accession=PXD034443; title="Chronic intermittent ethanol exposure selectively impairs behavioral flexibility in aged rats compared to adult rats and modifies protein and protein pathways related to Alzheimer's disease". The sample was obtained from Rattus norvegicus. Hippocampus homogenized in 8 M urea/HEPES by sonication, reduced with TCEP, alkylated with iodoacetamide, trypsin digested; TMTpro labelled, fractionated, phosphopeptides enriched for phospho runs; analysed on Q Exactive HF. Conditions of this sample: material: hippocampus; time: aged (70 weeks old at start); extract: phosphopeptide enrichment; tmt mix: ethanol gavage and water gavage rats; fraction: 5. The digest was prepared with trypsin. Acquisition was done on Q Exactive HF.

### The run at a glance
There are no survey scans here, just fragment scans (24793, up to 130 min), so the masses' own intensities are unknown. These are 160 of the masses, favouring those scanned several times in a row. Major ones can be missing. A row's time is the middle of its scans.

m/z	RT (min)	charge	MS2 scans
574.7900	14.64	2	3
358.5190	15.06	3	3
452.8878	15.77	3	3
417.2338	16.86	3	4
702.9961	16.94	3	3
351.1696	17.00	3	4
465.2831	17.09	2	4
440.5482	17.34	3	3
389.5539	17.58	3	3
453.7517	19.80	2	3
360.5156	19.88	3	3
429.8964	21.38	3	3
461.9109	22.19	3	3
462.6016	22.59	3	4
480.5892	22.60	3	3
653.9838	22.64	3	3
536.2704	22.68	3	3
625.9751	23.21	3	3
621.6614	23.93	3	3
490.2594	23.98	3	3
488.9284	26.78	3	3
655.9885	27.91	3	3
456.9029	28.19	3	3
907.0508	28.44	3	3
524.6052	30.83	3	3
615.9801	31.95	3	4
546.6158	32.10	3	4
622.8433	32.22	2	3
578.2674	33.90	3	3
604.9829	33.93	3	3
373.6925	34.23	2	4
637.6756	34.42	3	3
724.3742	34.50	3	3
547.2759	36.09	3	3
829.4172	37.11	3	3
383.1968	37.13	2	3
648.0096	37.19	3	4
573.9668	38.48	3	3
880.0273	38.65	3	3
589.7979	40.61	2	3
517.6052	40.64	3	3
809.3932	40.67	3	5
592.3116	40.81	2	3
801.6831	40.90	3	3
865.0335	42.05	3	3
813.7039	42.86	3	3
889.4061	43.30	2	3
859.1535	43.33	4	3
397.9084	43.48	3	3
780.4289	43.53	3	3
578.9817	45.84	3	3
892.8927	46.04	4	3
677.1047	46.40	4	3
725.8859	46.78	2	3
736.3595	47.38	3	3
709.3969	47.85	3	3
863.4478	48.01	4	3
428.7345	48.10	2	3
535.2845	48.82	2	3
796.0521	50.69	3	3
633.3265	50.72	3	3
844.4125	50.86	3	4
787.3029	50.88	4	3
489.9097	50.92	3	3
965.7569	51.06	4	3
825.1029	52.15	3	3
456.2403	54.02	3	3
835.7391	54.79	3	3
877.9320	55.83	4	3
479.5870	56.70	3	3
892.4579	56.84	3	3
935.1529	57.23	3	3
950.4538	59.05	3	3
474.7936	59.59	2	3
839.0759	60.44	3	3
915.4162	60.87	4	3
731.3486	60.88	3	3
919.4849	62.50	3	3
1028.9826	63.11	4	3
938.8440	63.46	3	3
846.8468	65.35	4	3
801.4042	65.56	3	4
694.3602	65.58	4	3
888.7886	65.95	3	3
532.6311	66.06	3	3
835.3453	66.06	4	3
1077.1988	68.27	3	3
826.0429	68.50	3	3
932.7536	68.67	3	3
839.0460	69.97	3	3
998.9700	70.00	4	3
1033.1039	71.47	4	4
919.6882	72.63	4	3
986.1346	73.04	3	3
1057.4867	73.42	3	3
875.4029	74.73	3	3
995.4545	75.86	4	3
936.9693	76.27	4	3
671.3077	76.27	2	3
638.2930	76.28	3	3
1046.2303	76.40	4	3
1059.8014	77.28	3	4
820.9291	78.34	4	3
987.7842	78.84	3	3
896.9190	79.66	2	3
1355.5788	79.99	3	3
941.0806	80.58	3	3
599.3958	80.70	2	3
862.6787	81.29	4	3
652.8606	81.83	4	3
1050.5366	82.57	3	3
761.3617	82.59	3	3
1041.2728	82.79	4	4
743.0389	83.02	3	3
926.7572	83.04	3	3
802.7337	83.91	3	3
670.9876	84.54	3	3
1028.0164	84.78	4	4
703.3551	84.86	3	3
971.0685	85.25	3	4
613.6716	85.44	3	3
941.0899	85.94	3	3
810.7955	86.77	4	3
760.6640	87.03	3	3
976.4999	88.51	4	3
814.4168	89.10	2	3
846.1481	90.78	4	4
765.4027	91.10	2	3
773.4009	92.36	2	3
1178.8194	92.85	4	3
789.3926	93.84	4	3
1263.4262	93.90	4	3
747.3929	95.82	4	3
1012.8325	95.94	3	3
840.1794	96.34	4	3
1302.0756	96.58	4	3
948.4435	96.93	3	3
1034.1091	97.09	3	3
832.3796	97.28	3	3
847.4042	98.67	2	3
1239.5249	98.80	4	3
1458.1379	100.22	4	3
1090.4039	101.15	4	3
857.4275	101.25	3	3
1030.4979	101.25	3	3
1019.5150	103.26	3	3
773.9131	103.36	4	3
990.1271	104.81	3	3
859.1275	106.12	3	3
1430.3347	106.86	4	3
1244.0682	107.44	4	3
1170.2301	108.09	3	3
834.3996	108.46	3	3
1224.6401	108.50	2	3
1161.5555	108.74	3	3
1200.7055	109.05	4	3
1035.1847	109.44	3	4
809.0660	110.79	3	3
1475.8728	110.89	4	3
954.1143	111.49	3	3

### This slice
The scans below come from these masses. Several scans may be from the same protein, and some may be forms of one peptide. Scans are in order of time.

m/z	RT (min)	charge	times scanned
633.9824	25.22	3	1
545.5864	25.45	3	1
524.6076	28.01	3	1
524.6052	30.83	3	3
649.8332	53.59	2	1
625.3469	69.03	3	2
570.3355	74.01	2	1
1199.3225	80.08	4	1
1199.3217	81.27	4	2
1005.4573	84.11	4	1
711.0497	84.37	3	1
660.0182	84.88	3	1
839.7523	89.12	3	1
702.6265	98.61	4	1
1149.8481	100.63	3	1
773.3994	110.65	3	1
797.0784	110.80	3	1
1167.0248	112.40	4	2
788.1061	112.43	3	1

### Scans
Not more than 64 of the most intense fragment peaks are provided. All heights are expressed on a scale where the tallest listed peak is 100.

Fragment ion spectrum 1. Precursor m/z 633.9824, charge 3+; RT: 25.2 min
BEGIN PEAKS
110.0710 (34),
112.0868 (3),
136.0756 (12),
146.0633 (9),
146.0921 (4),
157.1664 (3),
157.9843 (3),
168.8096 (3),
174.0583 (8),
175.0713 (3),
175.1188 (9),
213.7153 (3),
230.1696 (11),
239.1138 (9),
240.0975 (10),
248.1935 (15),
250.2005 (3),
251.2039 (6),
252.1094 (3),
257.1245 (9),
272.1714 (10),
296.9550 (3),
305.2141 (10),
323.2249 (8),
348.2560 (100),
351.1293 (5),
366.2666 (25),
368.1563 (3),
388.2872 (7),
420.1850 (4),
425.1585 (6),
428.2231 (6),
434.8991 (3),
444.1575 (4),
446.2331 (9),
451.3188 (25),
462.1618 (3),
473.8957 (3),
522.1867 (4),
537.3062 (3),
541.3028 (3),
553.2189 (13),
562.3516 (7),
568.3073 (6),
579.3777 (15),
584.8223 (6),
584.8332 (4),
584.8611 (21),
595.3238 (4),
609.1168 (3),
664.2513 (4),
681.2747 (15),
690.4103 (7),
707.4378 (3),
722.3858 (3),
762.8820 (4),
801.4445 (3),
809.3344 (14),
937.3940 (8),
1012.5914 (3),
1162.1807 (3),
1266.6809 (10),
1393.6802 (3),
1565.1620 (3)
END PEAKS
Peak identities:
- 451.3188: y1
- 579.3777: y2
- 707.4378: y3
- 174.0583: b1
- 425.1585: b3
- 553.2189: b4
- 681.2747: b5
- 809.3344: b6
- 937.3940: b7
- 562.3516: y2-NH3
- 690.4103: y3-NH3
- 664.2513: b5-NH3
- 146.0633: a1
- 110.0710: immonium H
- 305.2141: whole tag
Peptide candidates:
* (ac)-MNHQQQQQQQQK(tmtpro) [near certain, 99%]

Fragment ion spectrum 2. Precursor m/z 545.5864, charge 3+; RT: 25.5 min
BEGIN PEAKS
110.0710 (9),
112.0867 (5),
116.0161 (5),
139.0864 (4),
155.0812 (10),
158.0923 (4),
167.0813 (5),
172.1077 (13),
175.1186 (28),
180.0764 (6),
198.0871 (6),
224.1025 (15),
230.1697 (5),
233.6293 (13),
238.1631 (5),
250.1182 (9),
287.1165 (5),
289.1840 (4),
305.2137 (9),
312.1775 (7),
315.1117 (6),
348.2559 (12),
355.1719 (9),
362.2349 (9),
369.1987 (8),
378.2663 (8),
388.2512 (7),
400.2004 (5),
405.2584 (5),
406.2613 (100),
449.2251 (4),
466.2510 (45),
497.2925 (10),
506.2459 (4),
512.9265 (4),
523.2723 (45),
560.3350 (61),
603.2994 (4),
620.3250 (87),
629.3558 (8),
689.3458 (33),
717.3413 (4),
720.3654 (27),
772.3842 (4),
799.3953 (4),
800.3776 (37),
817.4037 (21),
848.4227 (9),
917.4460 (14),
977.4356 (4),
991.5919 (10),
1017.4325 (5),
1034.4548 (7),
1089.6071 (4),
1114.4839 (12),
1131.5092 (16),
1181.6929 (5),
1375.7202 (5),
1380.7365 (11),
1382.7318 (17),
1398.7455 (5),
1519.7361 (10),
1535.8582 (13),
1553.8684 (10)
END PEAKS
Peak identities:
- 175.1186: y1
- 312.1775: y2
- 369.1987: y3
- 466.2510: y4
- 233.6293: y4^2+
- 523.2723: y5
- 620.3250: y6
- 406.2613: b1
- 560.3350: b3
- 720.3654: b4
- 848.4227: b5
- 158.0923: y1-NH3
- 449.2251: y4-NH3
- 506.2459: y5-NH3
- 603.2994: y6-NH3
- 689.3458: y7-H3PO4
- 817.4037: y8-H3PO4
- 977.4356: y9-H3PO4
- 1034.4548: y10-H3PO4
- 1131.5092: y11-H3PO4
- 917.4460: b6-H3PO4
- 378.2663: a1
- 512.9265: p-H3PO4^3+
- 155.0812: int PG
- 315.1117: int PGC(cam)
- 110.0710: immonium H
- 112.0867: immonium R-NH3
- 305.2137: whole tag
Peptide candidates:
* (tmtpro)-TPGC(cam)QS(ph)PGPGHR [near certain, 99%]

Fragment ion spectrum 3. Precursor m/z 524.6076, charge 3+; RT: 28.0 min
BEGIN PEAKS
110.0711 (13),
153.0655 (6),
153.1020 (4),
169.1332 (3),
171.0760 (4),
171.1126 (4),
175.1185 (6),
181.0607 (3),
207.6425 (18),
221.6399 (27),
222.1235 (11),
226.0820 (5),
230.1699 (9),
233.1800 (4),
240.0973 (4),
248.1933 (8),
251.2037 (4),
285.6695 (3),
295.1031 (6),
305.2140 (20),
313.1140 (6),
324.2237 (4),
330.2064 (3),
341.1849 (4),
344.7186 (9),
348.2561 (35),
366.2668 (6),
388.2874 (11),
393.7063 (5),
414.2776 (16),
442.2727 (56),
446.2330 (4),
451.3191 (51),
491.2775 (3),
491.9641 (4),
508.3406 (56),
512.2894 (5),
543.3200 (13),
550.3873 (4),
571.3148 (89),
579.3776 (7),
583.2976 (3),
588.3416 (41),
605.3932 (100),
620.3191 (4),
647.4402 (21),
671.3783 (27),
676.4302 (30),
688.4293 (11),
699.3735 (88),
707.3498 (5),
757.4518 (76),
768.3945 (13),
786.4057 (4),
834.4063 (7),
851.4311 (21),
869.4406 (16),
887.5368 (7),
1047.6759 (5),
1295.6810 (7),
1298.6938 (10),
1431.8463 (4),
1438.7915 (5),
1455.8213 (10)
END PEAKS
Peak identities:
- 451.3191: y1
- 508.3406: y2
- 605.3932: y3
- 442.2727: b1
- 221.6399: b1^2+
- 571.3148: b2
- 699.3735: b3
- 786.4057: b4
- 393.7063: b4^2+
- 688.4293: y4-H3PO4
- 344.7186: y4-H3PO4^2+
- 341.1849: b3-H2O^2+
- 768.3945: b4-H2O
- 869.4406: b5-H3PO4
- 414.2776: a1
- 543.3200: a2
- 671.3783: a3
- 110.0711: immonium H
- 305.2140: whole tag
Peptide candidates:
* (tmtpro)-HEQST(ph)PGK(tmtpro) [very likely, 95%]

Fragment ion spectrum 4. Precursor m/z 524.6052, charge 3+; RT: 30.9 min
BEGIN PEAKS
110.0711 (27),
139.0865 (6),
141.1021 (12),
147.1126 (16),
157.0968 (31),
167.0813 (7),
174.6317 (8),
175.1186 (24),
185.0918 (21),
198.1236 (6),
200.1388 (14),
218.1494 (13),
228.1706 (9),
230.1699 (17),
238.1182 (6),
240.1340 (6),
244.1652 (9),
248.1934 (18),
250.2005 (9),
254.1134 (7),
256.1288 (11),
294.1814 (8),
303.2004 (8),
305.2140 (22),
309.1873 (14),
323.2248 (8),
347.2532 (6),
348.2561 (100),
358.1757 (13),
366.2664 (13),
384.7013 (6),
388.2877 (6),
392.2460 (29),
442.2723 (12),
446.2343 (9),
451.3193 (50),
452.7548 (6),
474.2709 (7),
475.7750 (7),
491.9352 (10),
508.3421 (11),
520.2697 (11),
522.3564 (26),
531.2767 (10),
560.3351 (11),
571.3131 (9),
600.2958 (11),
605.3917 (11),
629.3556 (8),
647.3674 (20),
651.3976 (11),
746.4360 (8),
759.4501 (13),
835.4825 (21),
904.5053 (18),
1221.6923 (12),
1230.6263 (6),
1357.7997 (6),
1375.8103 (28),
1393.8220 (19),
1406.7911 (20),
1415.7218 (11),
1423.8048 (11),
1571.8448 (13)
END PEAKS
Same precursor as scan 3, but 3 min later. A modification may sit on another residue here, which would move the fragments between the two sites. The peaks in common include that scan's b1, b2, y1, y2 and y3.
Peak identities:
- 451.3193: y1
- 508.3421: y2
- 605.3917: y3
- 303.2004: y3^2+
- 442.2723: b1
- 571.3131: b2
- 384.7013: b4-H3PO4^2+
- 110.0711: immonium H
- 305.2140: whole tag
Peptide candidates:
* (tmtpro)-HEQS(ph)TPGK(tmtpro) [likely, 75%]
* (tmtpro)-HEQST(ph)PGK(tmtpro) [long shot, 15%]

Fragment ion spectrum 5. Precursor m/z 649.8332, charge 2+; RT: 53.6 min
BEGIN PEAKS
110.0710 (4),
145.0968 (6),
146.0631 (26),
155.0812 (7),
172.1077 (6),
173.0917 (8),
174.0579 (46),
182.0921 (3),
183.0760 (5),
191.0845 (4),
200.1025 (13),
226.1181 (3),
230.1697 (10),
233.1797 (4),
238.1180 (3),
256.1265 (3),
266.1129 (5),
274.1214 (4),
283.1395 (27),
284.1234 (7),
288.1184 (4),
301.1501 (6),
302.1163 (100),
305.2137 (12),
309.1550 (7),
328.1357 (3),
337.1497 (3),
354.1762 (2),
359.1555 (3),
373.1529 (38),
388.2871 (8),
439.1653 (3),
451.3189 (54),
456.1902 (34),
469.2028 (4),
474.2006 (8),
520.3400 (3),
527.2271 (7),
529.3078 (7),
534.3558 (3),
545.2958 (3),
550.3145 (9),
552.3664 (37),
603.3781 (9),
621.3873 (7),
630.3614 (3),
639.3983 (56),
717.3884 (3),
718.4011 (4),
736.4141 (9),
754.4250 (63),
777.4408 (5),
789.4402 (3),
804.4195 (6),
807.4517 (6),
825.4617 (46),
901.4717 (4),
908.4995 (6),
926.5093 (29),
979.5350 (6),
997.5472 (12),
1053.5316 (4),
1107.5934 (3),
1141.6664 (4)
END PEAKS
Peak identities:
- 451.3189: y1
- 552.3664: y2
- 639.3983: y3
- 754.4250: y4
- 825.4617: y5
- 926.5093: y6
- 997.5472: y7
- 174.0579: b1
- 302.1163: b2
- 373.1529: b3
- 474.2006: b4
- 534.3558: y2-H2O
- 621.3873: y3-H2O
- 736.4141: y4-H2O
- 807.4517: y5-H2O
- 908.4995: y6-H2O
- 979.5350: y7-H2O
- 1107.5934: y8-H2O
- 456.1902: b4-H2O
- 527.2271: b5-H2O
- 146.0631: a1
- 274.1214: a2
- 145.0968: int AT-CO
- 155.0812: int AT-H2O
- 172.1077: int QA-CO
- 173.0917: int AT
- 200.1025: int QA
- 283.1395: int QAT-H2O
- 288.1184: int TAD
- 301.1501: int QAT
- 359.1555: int ATAD
- 305.2137: whole tag
Peptide candidates:
* (ac)-MQATADSTK(tmtpro) [near certain, 99%]

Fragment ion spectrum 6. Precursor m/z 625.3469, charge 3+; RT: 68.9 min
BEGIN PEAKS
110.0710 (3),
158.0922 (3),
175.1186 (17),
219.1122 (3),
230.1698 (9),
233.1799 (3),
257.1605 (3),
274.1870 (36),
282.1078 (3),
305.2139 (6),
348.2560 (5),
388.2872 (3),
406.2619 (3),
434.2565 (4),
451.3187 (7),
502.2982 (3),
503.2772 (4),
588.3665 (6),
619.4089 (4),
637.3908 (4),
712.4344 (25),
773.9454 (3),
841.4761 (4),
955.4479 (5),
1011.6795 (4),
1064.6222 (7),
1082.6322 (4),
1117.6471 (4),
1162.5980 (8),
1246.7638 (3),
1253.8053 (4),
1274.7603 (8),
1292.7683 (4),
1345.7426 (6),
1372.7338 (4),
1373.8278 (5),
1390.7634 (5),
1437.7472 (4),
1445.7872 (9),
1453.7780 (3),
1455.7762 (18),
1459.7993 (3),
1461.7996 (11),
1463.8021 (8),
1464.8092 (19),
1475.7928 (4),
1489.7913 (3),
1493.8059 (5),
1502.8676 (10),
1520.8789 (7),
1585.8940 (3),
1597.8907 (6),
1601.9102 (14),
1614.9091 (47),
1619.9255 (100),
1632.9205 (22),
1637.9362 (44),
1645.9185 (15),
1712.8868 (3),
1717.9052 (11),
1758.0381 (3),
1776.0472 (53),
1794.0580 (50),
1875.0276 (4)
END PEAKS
Peak identities:
- 175.1186: y1
- 274.1870: y2
- 502.2982: y4
- 712.4344: y6
- 841.4761: y7
- 637.3908: y8^2+
- 434.2565: b1
- 1162.5980: b4
- 1372.7338: b6
- 158.0922: y1-NH3
- 257.1605: y2-NH3
- 503.2772: b2-H3PO4
- 1064.6222: b4-H3PO4
- 1274.7603: b6-H3PO4
- 1373.8278: b7-H3PO4
- 1502.8676: b8-H3PO4
- 406.2619: a1
- 305.2139: whole tag
Peptide candidates:
* (tmtpro)-ES(ph)K(tmtpro)EPIVEVR [near certain, 99%]

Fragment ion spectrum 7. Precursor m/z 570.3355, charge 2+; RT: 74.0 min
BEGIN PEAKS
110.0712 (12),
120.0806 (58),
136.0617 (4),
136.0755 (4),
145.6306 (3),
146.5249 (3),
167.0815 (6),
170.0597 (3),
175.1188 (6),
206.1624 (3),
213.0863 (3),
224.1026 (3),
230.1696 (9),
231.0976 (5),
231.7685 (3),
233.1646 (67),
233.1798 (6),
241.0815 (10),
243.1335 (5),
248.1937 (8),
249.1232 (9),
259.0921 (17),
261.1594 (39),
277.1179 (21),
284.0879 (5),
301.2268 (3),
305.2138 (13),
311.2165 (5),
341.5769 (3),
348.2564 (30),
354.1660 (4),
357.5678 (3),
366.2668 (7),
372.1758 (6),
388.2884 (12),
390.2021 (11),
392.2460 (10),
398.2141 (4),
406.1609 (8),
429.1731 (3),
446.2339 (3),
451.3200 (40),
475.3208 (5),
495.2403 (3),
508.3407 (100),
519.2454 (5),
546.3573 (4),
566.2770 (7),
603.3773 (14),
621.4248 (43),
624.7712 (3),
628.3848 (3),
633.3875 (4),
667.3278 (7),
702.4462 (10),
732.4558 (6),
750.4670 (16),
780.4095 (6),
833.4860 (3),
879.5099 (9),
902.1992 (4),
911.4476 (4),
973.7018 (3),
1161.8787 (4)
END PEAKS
Peak identities:
- 451.3200: y1
- 750.4670: y4
- 277.1179: b2
- 390.2021: b3
- 732.4558: y4-H2O
- 249.1232: a2
- 120.0806: immonium F
- 305.2138: whole tag
Peptide candidates:
* (ac)-SFLGLEK(tmtpro) [very likely, 85%]

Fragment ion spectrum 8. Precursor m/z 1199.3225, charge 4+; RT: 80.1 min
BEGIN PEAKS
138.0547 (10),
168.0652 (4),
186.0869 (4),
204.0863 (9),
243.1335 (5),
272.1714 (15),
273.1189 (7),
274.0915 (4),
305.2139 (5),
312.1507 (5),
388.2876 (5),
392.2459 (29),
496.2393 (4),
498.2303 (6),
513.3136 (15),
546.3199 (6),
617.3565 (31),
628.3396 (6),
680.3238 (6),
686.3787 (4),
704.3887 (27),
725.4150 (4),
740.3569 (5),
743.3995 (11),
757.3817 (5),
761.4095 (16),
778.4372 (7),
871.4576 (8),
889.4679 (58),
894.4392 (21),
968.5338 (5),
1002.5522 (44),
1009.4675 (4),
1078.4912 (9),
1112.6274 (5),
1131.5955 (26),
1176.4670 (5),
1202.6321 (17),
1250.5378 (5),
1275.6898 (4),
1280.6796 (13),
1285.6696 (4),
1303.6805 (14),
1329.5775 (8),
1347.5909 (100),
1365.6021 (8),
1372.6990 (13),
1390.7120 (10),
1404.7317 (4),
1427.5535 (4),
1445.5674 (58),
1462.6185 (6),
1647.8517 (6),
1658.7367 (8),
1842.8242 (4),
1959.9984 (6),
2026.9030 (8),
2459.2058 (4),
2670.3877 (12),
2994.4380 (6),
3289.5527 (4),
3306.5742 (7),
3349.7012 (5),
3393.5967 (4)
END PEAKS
Peak identities:
- 272.1714: y2
- 513.3136: y4
- 628.3396: y5
- 757.3817: y6
- 894.4392: y7
- 1009.4675: y8
- 1176.4670: y9
- 1445.5674: y12
- 392.2459: b1
- 546.3199: b3
- 617.3565: b4
- 704.3887: b5
- 761.4095: b6
- 889.4679: b7
- 1002.5522: b8
- 1131.5955: b9
- 1202.6321: b10
- 1303.6805: b11
- 1390.7120: b12
- 2670.3877: b21
- 3349.7012: b28
- 740.3569: y6-NH3
- 1078.4912: y9-H3PO4
- 1250.5378: y11-H3PO4
- 1347.5909: y12-H3PO4
- 1427.5535: y12-H2O
- 1462.6185: y13-H3PO4
- 1658.7367: y15-H3PO4
- 1842.8242: y17-H3PO4
- 2026.9030: y19-H3PO4
- 2459.2058: y20-H3PO4
- 2994.4380: y25-H3PO4
- 3306.5742: y28-H3PO4
- 3393.5967: y29-H3PO4
- 686.3787: b5-H2O
- 743.3995: b6-H2O
- 871.4576: b7-H2O
- 1285.6696: b11-H2O
- 1372.6990: b12-H2O
- 1275.6898: a11
- 186.0869: int GQ
- 243.1335: int LE
- 273.1189: int SGQ
- 496.2393: int PSPVD
- 498.2303: int PGASGQ
- 725.4150: int EYK(tmtpro)
- 305.2139: whole tag
Peptide candidates:
* (tmtpro)-SPGASGQLEATSPSQGSVEYK(tmtpro)PSPSPVDPGDS(ph)DHEDQIPR [near certain, 99%]

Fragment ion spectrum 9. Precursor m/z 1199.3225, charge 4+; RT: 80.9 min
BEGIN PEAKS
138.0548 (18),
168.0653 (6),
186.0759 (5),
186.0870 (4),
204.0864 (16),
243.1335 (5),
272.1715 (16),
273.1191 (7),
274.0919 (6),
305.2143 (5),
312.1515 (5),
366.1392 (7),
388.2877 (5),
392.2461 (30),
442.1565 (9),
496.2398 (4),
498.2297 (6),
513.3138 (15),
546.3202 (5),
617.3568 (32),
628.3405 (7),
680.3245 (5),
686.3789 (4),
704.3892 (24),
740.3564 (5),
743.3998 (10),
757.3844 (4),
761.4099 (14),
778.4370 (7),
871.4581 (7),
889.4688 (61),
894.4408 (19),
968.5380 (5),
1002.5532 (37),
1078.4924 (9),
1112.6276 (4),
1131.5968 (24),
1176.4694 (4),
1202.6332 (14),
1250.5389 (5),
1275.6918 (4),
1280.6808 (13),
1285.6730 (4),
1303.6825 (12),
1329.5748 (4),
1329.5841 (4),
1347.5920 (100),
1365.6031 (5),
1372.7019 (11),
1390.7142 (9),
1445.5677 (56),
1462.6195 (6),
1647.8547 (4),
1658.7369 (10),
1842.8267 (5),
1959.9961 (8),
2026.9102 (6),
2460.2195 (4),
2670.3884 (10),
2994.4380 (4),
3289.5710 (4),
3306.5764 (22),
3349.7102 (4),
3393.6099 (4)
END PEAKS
The same precursor as scan 8. Shared peaks include that scan's b28, y2, y4, y5, y6, y7, y9 and y12.
Peak identities:
- 272.1715: y2
- 513.3138: y4
- 628.3405: y5
- 757.3844: y6
- 894.4408: y7
- 1176.4694: y9
- 1445.5677: y12
- 392.2461: b1
- 546.3202: b3
- 617.3568: b4
- 704.3892: b5
- 761.4099: b6
- 889.4688: b7
- 1002.5532: b8
- 1131.5968: b9
- 1202.6332: b10
- 1303.6825: b11
- 1390.7142: b12
- 2670.3884: b21
- 3349.7102: b28
- 740.3564: y6-NH3
- 1078.4924: y9-H3PO4
- 1250.5389: y11-H3PO4
- 1347.5920: y12-H3PO4
- 1462.6195: y13-H3PO4
- 1658.7369: y15-H3PO4
- 1842.8267: y17-H3PO4
- 2026.9102: y19-H3PO4
- 2994.4380: y25-H3PO4
- 3306.5764: y28-H3PO4
- 3393.6099: y29-H3PO4
- 686.3789: b5-H2O
- 743.3998: b6-H2O
- 871.4581: b7-H2O
- 1285.6730: b11-H2O
- 1372.7019: b12-H2O
- 1275.6918: a11
- 186.0870: int GQ
- 243.1335: int LE
- 273.1191: int SGQ
- 496.2398: int PSPVD
- 498.2297: int PGASGQ
- 305.2143: whole tag
Peptide candidates:
* (tmtpro)-SPGASGQLEATSPSQGSVEYK(tmtpro)PSPSPVDPGDS(ph)DHEDQIPR [near certain, 99%]

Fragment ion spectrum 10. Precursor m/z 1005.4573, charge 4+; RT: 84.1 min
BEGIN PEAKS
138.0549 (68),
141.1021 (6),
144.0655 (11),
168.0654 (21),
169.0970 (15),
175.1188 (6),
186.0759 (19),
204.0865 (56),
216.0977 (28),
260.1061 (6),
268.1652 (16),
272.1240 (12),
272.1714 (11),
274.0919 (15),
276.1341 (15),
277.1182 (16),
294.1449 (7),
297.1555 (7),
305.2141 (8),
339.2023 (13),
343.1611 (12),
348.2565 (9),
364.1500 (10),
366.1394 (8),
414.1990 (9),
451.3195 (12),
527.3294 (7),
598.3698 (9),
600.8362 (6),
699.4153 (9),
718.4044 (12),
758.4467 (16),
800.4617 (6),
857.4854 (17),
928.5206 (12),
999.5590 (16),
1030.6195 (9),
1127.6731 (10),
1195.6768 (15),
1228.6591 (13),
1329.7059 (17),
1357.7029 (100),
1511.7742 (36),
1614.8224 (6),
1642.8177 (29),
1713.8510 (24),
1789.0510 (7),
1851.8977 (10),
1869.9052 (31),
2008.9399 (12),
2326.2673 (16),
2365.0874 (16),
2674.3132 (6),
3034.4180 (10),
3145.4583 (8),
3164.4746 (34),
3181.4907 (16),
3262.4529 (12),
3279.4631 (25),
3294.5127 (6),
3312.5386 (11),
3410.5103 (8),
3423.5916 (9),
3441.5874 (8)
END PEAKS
Peak identities:
- 294.1449: y2
- 758.4467: b4
- 1228.6591: b9
- 1357.7029: b10
- 1511.7742: b12
- 1642.8177: b13
- 1713.8510: b14
- 2365.0874: b20
- 276.1341: y2-H2O
- 277.1182: y2-NH3
- 364.1500: y3-NH3
- 1869.9052: b16-H3PO4
- 3262.4529: b28-H2O
- 3441.5874: b30-H3PO4
- 1329.7059: a10
- 1614.8224: a13
- 260.1061: int GMA
- 339.2023: int PQL
- 343.1611: int PGTS
- 305.2141: whole tag
Peptide candidates:
* (tmtpro)-RPAEPGTSQEPGMASS(ph)PSGRPQLSNC(cam)SEMQVSQF [toss-up, 60%]
* (tmtpro)-RPAEPGTSQEPGMAS(ph)SPSGRPQLSNC(cam)SEMQVSQF [long shot, 15%]
* (tmtpro)-RPAEPGTSQEPGMASSPS(ph)GRPQLSNC(cam)SEMQVSQF [long shot, 5%]

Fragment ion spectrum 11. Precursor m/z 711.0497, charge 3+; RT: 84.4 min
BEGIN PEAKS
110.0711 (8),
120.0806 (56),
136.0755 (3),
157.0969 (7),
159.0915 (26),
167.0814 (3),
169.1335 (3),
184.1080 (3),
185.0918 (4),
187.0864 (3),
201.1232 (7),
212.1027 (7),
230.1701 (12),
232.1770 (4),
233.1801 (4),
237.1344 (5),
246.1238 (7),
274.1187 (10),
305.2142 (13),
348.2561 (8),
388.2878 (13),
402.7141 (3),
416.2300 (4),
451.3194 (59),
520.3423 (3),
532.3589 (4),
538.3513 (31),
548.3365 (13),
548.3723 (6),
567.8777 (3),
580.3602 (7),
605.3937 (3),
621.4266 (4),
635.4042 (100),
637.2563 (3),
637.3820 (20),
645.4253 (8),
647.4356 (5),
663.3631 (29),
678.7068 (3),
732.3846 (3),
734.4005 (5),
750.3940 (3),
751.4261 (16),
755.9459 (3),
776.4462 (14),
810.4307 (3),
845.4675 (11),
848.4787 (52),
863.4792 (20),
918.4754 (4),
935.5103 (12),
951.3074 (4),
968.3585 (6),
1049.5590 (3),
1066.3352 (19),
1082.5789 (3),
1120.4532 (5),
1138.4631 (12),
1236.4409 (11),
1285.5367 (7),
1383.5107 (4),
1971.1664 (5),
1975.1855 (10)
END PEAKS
Peak identities:
- 451.3194: y1
- 580.3602: y2
- 637.3820: y3
- 751.4261: y4
- 848.4787: y5
- 935.5103: y6
- 1082.5789: y7
- 548.3365: b2
- 663.3631: b3
- 776.4462: b4
- 863.4792: b5
- 1049.5590: b6
- 734.4005: y4-NH3
- 416.2300: y5-NH3^2+
- 918.4754: y6-NH3
- 845.4675: b5-H2O
- 520.3423: a2
- 157.0969: int SP-CO
- 167.0814: int SP-H2O
- 184.1080: int PN-CO
- 185.0918: int SP
- 201.1232: int IS
- 212.1027: int PN
- 246.1238: int SW-CO
- 274.1187: int SW
- 120.0806: immonium F
- 159.0915: immonium W
- 305.2142: whole tag
Peptide candidates:
* DK(tmtpro)DISWFSPNGEK(tmtpro) [near certain, 99%]

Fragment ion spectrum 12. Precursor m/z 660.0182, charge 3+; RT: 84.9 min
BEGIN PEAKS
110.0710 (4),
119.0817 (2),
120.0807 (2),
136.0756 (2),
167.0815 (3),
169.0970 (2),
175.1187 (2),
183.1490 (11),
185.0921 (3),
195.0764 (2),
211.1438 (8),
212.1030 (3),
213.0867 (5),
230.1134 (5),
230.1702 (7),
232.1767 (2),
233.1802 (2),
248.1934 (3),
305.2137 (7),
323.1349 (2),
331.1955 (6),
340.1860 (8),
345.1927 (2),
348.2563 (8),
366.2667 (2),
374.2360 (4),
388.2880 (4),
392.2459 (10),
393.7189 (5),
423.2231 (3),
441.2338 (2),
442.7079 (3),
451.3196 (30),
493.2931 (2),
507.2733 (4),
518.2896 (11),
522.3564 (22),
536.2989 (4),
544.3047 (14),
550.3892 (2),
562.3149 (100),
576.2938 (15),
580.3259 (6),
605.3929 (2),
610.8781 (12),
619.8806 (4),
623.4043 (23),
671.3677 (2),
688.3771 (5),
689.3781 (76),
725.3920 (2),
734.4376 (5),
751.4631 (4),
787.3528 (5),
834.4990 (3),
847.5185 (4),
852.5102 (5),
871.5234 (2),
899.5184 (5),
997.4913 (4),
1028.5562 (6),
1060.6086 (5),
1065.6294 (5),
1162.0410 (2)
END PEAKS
Peak identities:
- 451.3196: y1
- 522.3564: y2
- 623.4043: y3
- 751.4631: y4
- 852.5102: y5
- 392.2459: b1
- 507.2733: b2
- 787.3528: b4
- 997.4913: b6
- 605.3929: y3-H2O
- 734.4376: y4-NH3
- 834.4990: y5-H2O
- 576.2938: b3-H3PO4
- 689.3781: b4-H3PO4
- 899.5184: b6-H3PO4
- 1028.5562: b7-H3PO4
- 183.1490: int LP-CO
- 211.1438: int LP
- 212.1030: int TQ-H2O
- 230.1134: int TQ
- 340.1860: int PLE
- 441.2338: int PLET
- 305.2137: whole tag
Peptide candidates:
* (tmtpro)-SDS(ph)LPLETQTAK(tmtpro) [near certain, 99%]

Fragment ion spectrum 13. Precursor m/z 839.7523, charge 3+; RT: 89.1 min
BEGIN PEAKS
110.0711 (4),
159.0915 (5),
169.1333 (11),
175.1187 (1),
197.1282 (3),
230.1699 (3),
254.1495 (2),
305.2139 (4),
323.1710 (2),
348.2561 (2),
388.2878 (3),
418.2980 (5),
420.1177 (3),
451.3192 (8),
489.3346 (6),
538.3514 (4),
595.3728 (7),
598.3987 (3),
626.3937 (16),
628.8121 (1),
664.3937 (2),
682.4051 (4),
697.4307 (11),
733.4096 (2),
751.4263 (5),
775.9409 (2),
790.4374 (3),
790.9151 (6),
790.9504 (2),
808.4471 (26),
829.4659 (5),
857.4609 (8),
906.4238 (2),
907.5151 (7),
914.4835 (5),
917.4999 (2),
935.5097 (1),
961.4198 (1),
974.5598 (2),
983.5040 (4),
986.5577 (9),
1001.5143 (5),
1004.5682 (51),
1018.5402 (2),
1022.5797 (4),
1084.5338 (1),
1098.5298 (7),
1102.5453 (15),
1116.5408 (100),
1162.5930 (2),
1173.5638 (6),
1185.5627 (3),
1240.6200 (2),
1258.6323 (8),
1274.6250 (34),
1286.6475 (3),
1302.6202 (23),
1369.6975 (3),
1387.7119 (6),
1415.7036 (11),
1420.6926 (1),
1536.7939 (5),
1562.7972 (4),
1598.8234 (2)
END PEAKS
Peak identities:
- 451.3192: y1
- 538.3514: y2
- 595.3728: y3
- 682.4051: y4
- 906.4238: y6
- 1102.5453: y8
- 418.2980: b1
- 489.3346: b2
- 626.3937: b3
- 697.4307: b4
- 857.4609: b5
- 914.4835: b6
- 1001.5143: b7
- 1116.5408: b8
- 1302.6202: b9
- 1415.7036: b10
- 664.3937: y4-H2O
- 751.4263: y5-H3PO4
- 808.4471: y6-H3PO4
- 907.5151: y7-H3PO4
- 1004.5682: y8-H3PO4
- 1084.5338: y8-H2O
- 1562.7972: y13-H3PO4
- 983.5040: b7-H2O
- 1098.5298: b8-H2O
- 598.3987: a3
- 829.4659: a5
- 1274.6250: a9
- 1387.7119: a10
- 169.1333: int PV-CO
- 197.1282: int PV
- 254.1495: int PVG
- 420.1177: int C(cam)GSD
- 110.0711: immonium H
- 159.0915: immonium W
- 305.2139: whole tag
Peptide candidates:
* (tmtpro)-LAHAC(cam)GSDWIPVGS(ph)SGSK(tmtpro) [very likely, 90%]
* (tmtpro)-LAHAC(cam)GSDWIPVGSS(ph)GSK(tmtpro) [long shot, 5%]

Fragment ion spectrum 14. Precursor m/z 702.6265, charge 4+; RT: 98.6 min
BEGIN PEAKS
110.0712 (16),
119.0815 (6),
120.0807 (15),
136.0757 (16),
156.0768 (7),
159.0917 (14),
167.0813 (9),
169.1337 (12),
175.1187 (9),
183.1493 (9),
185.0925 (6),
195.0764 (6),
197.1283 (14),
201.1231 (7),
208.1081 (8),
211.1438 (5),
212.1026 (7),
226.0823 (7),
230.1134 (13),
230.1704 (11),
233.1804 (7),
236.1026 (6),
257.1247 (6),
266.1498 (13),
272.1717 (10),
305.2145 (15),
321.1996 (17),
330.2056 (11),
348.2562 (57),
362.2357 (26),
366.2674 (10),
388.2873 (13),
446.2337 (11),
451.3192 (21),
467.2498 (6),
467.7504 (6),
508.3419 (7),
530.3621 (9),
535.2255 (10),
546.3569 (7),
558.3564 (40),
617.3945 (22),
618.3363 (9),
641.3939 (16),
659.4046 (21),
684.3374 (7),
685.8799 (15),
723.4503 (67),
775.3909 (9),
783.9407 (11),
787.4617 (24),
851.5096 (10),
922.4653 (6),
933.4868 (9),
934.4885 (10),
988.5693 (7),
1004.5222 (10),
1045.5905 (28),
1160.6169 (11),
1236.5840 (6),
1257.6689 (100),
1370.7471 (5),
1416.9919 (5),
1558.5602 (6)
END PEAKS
Peak identities:
- 175.1187: y1
- 272.1717: y2
- 723.4503: y6
- 851.5096: y7
- 988.5693: y8
- 1045.5905: y9
- 1160.6169: y10
- 1257.6689: y11
- 1370.7471: y12
- 685.8799: y12^2+
- 783.9407: y14^2+
- 362.2357: b1
- 558.3564: b3
- 659.4046: b4
- 787.4617: b5
- 641.3939: b4-H2O
- 530.3621: a3
- 167.0813: int SP-H2O
- 169.1337: int PV-CO
- 183.1493: int LP-CO
- 185.0925: int SP
- 197.1283: int PV
- 201.1231: int VT
- 211.1438: int LP
- 212.1026: int TQ-H2O
- 230.1134: int TQ
- 535.2255: int PN(deam)GHQ
- 110.0712: immonium H
- 305.2145: whole tag
Peptide candidates:
* (tmtpro)-GPVTQLS(ph)SSPVLPN(deam)GHQPLLQPR [very likely, 90%]

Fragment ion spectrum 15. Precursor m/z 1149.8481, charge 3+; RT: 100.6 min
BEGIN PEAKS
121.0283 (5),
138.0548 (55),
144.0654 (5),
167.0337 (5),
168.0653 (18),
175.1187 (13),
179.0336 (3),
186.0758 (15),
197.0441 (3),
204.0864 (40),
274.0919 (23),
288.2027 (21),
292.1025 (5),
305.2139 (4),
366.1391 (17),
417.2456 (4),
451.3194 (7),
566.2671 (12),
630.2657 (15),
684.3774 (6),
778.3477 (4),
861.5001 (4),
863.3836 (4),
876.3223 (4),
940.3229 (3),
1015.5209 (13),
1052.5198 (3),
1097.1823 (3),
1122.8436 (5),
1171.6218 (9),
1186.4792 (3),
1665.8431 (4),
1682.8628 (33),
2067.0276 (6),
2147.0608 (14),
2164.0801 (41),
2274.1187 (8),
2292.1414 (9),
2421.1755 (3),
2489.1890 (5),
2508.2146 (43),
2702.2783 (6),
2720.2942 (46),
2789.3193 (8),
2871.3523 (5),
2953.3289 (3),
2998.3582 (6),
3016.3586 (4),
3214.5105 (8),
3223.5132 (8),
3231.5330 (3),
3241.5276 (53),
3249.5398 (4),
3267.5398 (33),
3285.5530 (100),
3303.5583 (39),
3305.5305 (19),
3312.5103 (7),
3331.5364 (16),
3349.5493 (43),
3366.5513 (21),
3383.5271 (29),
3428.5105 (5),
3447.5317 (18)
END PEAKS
Peak identities:
- 175.1187: y1
- 288.2027: y2
- 417.2456: y3
- 1015.5209: y8
- 1171.6218: y9
- 1682.8628: y13
- 2067.0276: y17
- 2164.0801: y18
- 2292.1414: y19
- 2421.1755: y20
- 2508.2146: y21
- 2720.2942: y23
- 940.3229: b7
- 1665.8431: y13-NH3
- 2147.0608: y18-NH3
- 2274.1187: y19-H2O
- 2702.2783: y23-H2O
- 2789.3193: y24-H3PO4
- 630.2657: b5-H3PO4
- 876.3223: b7-CH4SO
- 1186.4792: b10-H3PO4
- 3447.5317: p
Peptide candidates:
* (ac)-M(ox)NRTS(ph)PDSEQPPASEPVWERPWSVEEIR [very likely, 90%]

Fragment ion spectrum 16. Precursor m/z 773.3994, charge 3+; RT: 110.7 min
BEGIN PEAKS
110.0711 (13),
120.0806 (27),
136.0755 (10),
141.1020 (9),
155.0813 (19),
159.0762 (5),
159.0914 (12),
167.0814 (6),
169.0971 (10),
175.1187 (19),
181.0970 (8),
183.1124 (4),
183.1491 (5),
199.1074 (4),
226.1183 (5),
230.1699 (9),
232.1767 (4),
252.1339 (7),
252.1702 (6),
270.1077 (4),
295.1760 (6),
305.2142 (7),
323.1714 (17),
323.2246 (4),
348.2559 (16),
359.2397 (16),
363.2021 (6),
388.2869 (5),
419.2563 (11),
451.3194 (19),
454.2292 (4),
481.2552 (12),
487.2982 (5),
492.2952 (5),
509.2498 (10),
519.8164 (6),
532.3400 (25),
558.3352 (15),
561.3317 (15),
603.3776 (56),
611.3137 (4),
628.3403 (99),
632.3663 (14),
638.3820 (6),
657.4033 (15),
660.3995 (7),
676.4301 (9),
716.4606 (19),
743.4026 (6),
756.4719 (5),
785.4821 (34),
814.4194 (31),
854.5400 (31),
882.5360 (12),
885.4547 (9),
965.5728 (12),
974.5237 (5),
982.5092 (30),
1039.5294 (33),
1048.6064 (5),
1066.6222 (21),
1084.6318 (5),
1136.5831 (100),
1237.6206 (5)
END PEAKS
Peak identities:
- 175.1187: y1
- 359.2397: y3
- 628.3403: y6
- 814.4194: y7
- 885.4547: y8
- 982.5092: y9
- 1039.5294: y10
- 1136.5831: y11
- 1237.6206: y12
- 419.2563: b1
- 532.3400: b2
- 603.3776: b3
- 716.4606: b4
- 611.3137: y6-NH3
- 785.4821: b5-H3PO4
- 882.5360: b6-H3PO4
- 1084.6318: b8-H3PO4
- 141.1020: int PA-CO
- 155.0813: int PG
- 169.0971: int PA
- 181.0970: int PT-H2O
- 199.1074: int PT
- 226.1183: int GPA
- 252.1339: int PGP
- 270.1077: int PGD
- 323.1714: int PGPA
- 454.2292: int PTTPG
- 509.2498: int PGPAW
- 159.0914: immonium W
- 305.2142: whole tag
Peptide candidates:
* (tmtpro)-NLAIS(ph)PTTPGPAWPGDALR [near certain, 98%]

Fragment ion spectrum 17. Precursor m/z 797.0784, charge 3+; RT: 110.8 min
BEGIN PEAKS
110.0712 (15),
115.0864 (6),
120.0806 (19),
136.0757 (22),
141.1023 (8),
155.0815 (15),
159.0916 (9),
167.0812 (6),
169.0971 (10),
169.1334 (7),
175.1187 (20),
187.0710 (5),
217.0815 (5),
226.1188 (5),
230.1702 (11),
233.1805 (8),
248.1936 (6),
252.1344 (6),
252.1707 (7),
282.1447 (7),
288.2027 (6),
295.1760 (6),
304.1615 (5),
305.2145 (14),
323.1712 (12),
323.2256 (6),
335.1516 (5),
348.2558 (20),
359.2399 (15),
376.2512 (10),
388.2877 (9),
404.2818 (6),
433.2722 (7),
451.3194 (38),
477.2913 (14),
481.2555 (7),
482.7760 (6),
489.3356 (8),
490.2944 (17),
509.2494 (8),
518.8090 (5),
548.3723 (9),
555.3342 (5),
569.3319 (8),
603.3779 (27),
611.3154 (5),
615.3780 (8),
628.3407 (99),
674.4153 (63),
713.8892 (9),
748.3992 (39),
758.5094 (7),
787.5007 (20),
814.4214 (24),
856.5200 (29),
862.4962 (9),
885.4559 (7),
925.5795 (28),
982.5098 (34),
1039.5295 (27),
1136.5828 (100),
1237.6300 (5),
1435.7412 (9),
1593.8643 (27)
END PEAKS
Against scan 16, the neutral mass is about 71.04 Da heavier. The peaks in common include scan 16's y3, y6, y7, y8, y9, y10, y11 and y12. Moved by the same mass: scan 16's b1 to 490.2944 (b2 here), b2 to 603.3779 (b3 here), b3 to 674.4153 (b4 here), b4 to 787.5007 (b5 here).
Peak identities:
- 175.1187: y1
- 288.2027: y2
- 359.2399: y3
- 628.3407: y6
- 814.4214: y7
- 885.4559: y8
- 982.5098: y9
- 1039.5295: y10
- 1136.5828: y11
- 1237.6300: y12
- 1435.7412: y14
- 376.2512: b1
- 490.2944: b2
- 603.3779: b3
- 674.4153: b4
- 787.5007: b5
- 611.3154: y6-NH3
- 856.5200: b6-H3PO4
- 348.2558: a1
- 141.1023: int PA-CO
- 155.0815: int PG
- 169.0971: int PA
- 187.0710: int DA
- 226.1188: int GPA
- 252.1344: int PGP
- 323.1712: int PGPA
- 509.2494: int PGPAW
- 159.0916: immonium W
- 305.2145: whole tag
Peptide candidates:
* (tmtpro)-ANLAIS(ph)PTTPGPAWPGDALR [near certain, 99%]

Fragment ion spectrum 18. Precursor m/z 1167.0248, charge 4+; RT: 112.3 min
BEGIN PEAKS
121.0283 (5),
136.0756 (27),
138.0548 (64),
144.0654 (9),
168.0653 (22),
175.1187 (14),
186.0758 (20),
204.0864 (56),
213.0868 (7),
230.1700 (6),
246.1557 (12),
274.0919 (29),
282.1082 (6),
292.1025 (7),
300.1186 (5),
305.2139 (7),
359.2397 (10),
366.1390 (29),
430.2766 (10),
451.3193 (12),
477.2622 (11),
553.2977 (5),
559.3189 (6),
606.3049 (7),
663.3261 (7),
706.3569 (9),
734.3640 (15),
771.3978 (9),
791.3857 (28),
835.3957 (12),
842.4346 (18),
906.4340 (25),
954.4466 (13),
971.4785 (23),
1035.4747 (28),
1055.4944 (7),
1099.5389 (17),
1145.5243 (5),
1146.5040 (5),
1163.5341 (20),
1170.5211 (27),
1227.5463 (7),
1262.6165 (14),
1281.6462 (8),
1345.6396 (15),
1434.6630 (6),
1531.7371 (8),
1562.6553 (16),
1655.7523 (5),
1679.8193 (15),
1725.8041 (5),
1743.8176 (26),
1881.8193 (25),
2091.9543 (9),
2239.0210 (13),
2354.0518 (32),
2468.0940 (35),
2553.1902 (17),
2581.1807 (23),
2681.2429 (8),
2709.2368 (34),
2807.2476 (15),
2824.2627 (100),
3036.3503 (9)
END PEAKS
Peak identities:
- 175.1187: y1
- 246.1557: y2
- 359.2397: y3
- 430.2766: y4
- 559.3189: y5
- 706.3569: y6
- 835.3957: y7
- 906.4340: y8
- 1035.4747: y9
- 1163.5341: y10
- 477.2622: b2
- 606.3049: b3
- 663.3261: b4
- 734.3640: b5
- 791.3857: b6
- 954.4466: b7
- 1055.4944: b8
- 1170.5211: b9
- 1227.5463: b10
- 1562.6553: b13
- 1881.8193: b15
- 2091.9543: b17
- 2239.0210: b18
- 2354.0518: b19
- 2468.0940: b20
- 2581.1807: b21
- 2709.2368: b22
- 2824.2627: b23
- 3036.3503: b25
- 771.3978: y7-CH4SO
- 842.4346: y8-CH4SO
- 971.4785: y9-CH4SO
- 1099.5389: y10-CH4SO
- 1145.5243: y10-H2O
- 1146.5040: y10-NH3
- 1345.6396: y12-H3PO4
- 1531.7371: y14-H3PO4
- 1743.8176: y16-H3PO4
- 2807.2476: b23-NH3
- 2553.1902: a21
- 2681.2429: a22
- 213.0868: int DP
- 282.1082: int PDS-H2O
- 300.1186: int PDS
- 136.0756: immonium Y
- 305.2139: whole tag
Peptide candidates:
* (tmtpro)-GDEGAGYTDGYGDYRPLFDNLQDPDSVS(ph)LQEAEM(ox)EALAR [very likely, 85%]
* (tmtpro)-GDEGAGYTDGYGDYRPLFDNLQDPDS(ph)VSLQEAEM(ox)EALAR [long shot, 10%]

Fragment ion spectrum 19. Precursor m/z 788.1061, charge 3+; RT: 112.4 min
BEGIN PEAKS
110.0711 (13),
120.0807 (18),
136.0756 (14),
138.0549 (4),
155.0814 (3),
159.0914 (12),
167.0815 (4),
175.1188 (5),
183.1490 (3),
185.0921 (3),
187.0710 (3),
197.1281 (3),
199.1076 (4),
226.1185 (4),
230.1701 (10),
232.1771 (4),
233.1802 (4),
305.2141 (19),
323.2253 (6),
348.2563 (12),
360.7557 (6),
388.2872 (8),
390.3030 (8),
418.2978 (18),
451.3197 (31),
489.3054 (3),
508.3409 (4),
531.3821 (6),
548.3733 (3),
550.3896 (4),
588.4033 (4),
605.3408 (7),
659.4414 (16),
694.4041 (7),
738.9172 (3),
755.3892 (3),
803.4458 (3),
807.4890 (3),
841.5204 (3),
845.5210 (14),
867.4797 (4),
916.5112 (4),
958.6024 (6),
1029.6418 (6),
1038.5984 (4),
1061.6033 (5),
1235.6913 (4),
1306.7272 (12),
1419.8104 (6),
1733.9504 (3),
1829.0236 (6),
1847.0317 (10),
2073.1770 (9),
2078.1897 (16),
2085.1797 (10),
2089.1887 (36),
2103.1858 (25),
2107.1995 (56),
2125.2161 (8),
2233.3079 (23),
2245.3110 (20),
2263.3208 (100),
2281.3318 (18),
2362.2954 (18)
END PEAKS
Peak identities:
- 451.3197: y1
- 360.7557: y3^2+
- 418.2978: b1
- 531.3821: b2
- 588.4033: b3
- 659.4414: b4
- 845.5210: b5
- 958.6024: b6
- 1029.6418: b7
- 489.3054: y6-H3PO4^2+
- 1235.6913: y8-H3PO4
- 1306.7272: y9-H3PO4
- 1419.8104: y10-H3PO4
- 803.4458: y11-H3PO4^2+
- 1733.9504: y13-H3PO4
- 867.4797: y13-H3PO4^2+
- 1847.0317: y14-H3PO4
- 390.3030: a1
- 2362.2954: p
- 159.0914: immonium W
- 305.2141: whole tag
Peptide candidates:
* (tmtpro)-ILGAWLAEETSS(ph)LRK(tmtpro) [toss-up, 50%]
* (tmtpro)-ILGAWLAEETS(ph)SLRK(tmtpro) [long shot, 35%]
* (tmtpro)-ILGAWLAEET(ph)SSLRK(tmtpro) [long shot, 15%]

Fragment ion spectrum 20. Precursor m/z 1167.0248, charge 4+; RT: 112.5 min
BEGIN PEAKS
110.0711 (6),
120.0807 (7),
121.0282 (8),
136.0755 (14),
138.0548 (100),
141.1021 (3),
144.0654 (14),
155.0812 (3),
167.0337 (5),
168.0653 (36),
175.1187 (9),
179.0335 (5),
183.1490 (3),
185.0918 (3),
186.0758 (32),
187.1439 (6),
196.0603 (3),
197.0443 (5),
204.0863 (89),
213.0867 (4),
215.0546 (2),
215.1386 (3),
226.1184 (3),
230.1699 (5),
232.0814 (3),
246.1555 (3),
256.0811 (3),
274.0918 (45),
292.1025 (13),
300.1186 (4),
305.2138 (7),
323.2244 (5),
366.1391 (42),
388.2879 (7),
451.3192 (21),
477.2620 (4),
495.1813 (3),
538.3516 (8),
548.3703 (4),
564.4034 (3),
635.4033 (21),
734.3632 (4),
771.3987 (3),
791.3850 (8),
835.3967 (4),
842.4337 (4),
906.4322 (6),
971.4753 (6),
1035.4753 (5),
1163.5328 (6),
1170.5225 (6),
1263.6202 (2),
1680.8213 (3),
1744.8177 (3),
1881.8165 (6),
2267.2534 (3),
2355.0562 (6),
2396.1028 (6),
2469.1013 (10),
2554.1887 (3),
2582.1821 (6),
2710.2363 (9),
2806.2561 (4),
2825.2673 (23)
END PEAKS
Peak identities:
- 175.1187: y1
- 246.1555: y2
- 835.3967: y7
- 906.4322: y8
- 1035.4753: y9
- 1163.5328: y10
- 477.2620: b2
- 734.3632: b5
- 791.3850: b6
- 1170.5225: b9
- 1881.8165: b15
- 771.3987: y7-CH4SO
- 842.4337: y8-CH4SO
- 971.4753: y9-CH4SO
- 2806.2561: b23-H2O
- 120.0807: immonium F
- 136.0755: immonium Y
- 305.2138: whole tag
Peptide candidates:
* (tmtpro)-GDEGAGYTDGYGDYRPLFDNLQDPDSVS(ph)LQEAEM(ox)EALAR [toss-up, 50%]
* (tmtpro)-GDEGAGYTDGYGDYRPLFDNLQDPDS(ph)VSLQEAEM(ox)EALAR [long shot, 35%]

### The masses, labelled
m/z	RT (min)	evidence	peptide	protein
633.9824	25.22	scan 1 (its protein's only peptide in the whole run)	(ac)-MNHQQQQQQQQK(tmtpro)	Usp7 (rests on one peptide)
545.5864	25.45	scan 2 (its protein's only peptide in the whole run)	(tmtpro)-TPGC(cam)QS(ph)PGPGHR	Axin1 (rests on one peptide)
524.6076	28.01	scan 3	(tmtpro)-HEQST(ph)PGK(tmtpro)	Washc2
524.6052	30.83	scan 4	(tmtpro)-HEQS(ph)TPGK(tmtpro) (site uncertain)	Washc2
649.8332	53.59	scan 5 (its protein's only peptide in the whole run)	(ac)-MQATADSTK(tmtpro)	Rtn1 (rests on one peptide)
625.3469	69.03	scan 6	(tmtpro)-ES(ph)K(tmtpro)EPIVEVR	Ncam1
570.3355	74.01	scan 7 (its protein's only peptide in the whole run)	(ac)-SFLGLEK(tmtpro)	Mtmr6 (rests on one peptide)
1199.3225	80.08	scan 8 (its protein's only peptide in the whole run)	(tmtpro)-SPGASGQLEATSPSQGSVEYK(tmtpro)PSPSPVDPGDS(ph)DHEDQIPR	Kndc1 (rests on one peptide)
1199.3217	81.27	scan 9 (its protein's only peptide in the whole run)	(tmtpro)-SPGASGQLEATSPSQGSVEYK(tmtpro)PSPSPVDPGDS(ph)DHEDQIPR	Kndc1 (rests on one peptide)
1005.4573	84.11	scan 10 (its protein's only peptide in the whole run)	(tmtpro)-RPAEPGTSQEPGMASS(ph)PSGRPQLSNC(cam)SEMQVSQF (uncertain)	Abca2, if the peptide is right (rests on one peptide)
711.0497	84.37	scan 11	DK(tmtpro)DISWFSPNGEK(tmtpro)	Ncam1
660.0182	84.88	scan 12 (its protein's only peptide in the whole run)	(tmtpro)-SDS(ph)LPLETQTAK(tmtpro)	Crybg3 (rests on one peptide)
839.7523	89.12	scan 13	(tmtpro)-LAHAC(cam)GSDWIPVGS(ph)SGSK(tmtpro) (site uncertain)	Ncdn
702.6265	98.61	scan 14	(tmtpro)-GPVTQLS(ph)SSPVLPN(deam)GHQPLLQPR	Washc2
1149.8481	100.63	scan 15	(ac)-M(ox)NRTS(ph)PDSEQPPASEPVWERPWSVEEIR	Washc2
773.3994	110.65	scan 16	(tmtpro)-NLAIS(ph)PTTPGPAWPGDALR	Ncdn
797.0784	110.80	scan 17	(tmtpro)-ANLAIS(ph)PTTPGPAWPGDALR	Ncdn
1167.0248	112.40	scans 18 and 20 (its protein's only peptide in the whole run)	(tmtpro)-GDEGAGYTDGYGDYRPLFDNLQDPDSVS(ph)LQEAEM(ox)EALAR (site uncertain)	Abca2 (rests on one peptide)
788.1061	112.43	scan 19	(tmtpro)-ILGAWLAEETSS(ph)LRK(tmtpro) (site uncertain)	Ncdn

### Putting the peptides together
- Scans 3, 4, 14 and 15: 3 peptides of WASH complex subunit 2 (Washc2, Q80X08). These scans cover residues 1-28, 423-430 and 1052-1074 of its 1328 residues.
- Scans 6 and 11: 2 peptides of Neural cell adhesion molecule 1 (Ncam1, P13596). These scans cover residues 49-61 and 783-792 of its 858 residues.
- Scans 13, 16, 17 and 19: 4 peptides of Neurochondrin (Ncdn, O35095). These scans cover residues 288-305, 398-412 and 443-462 of its 729 residues.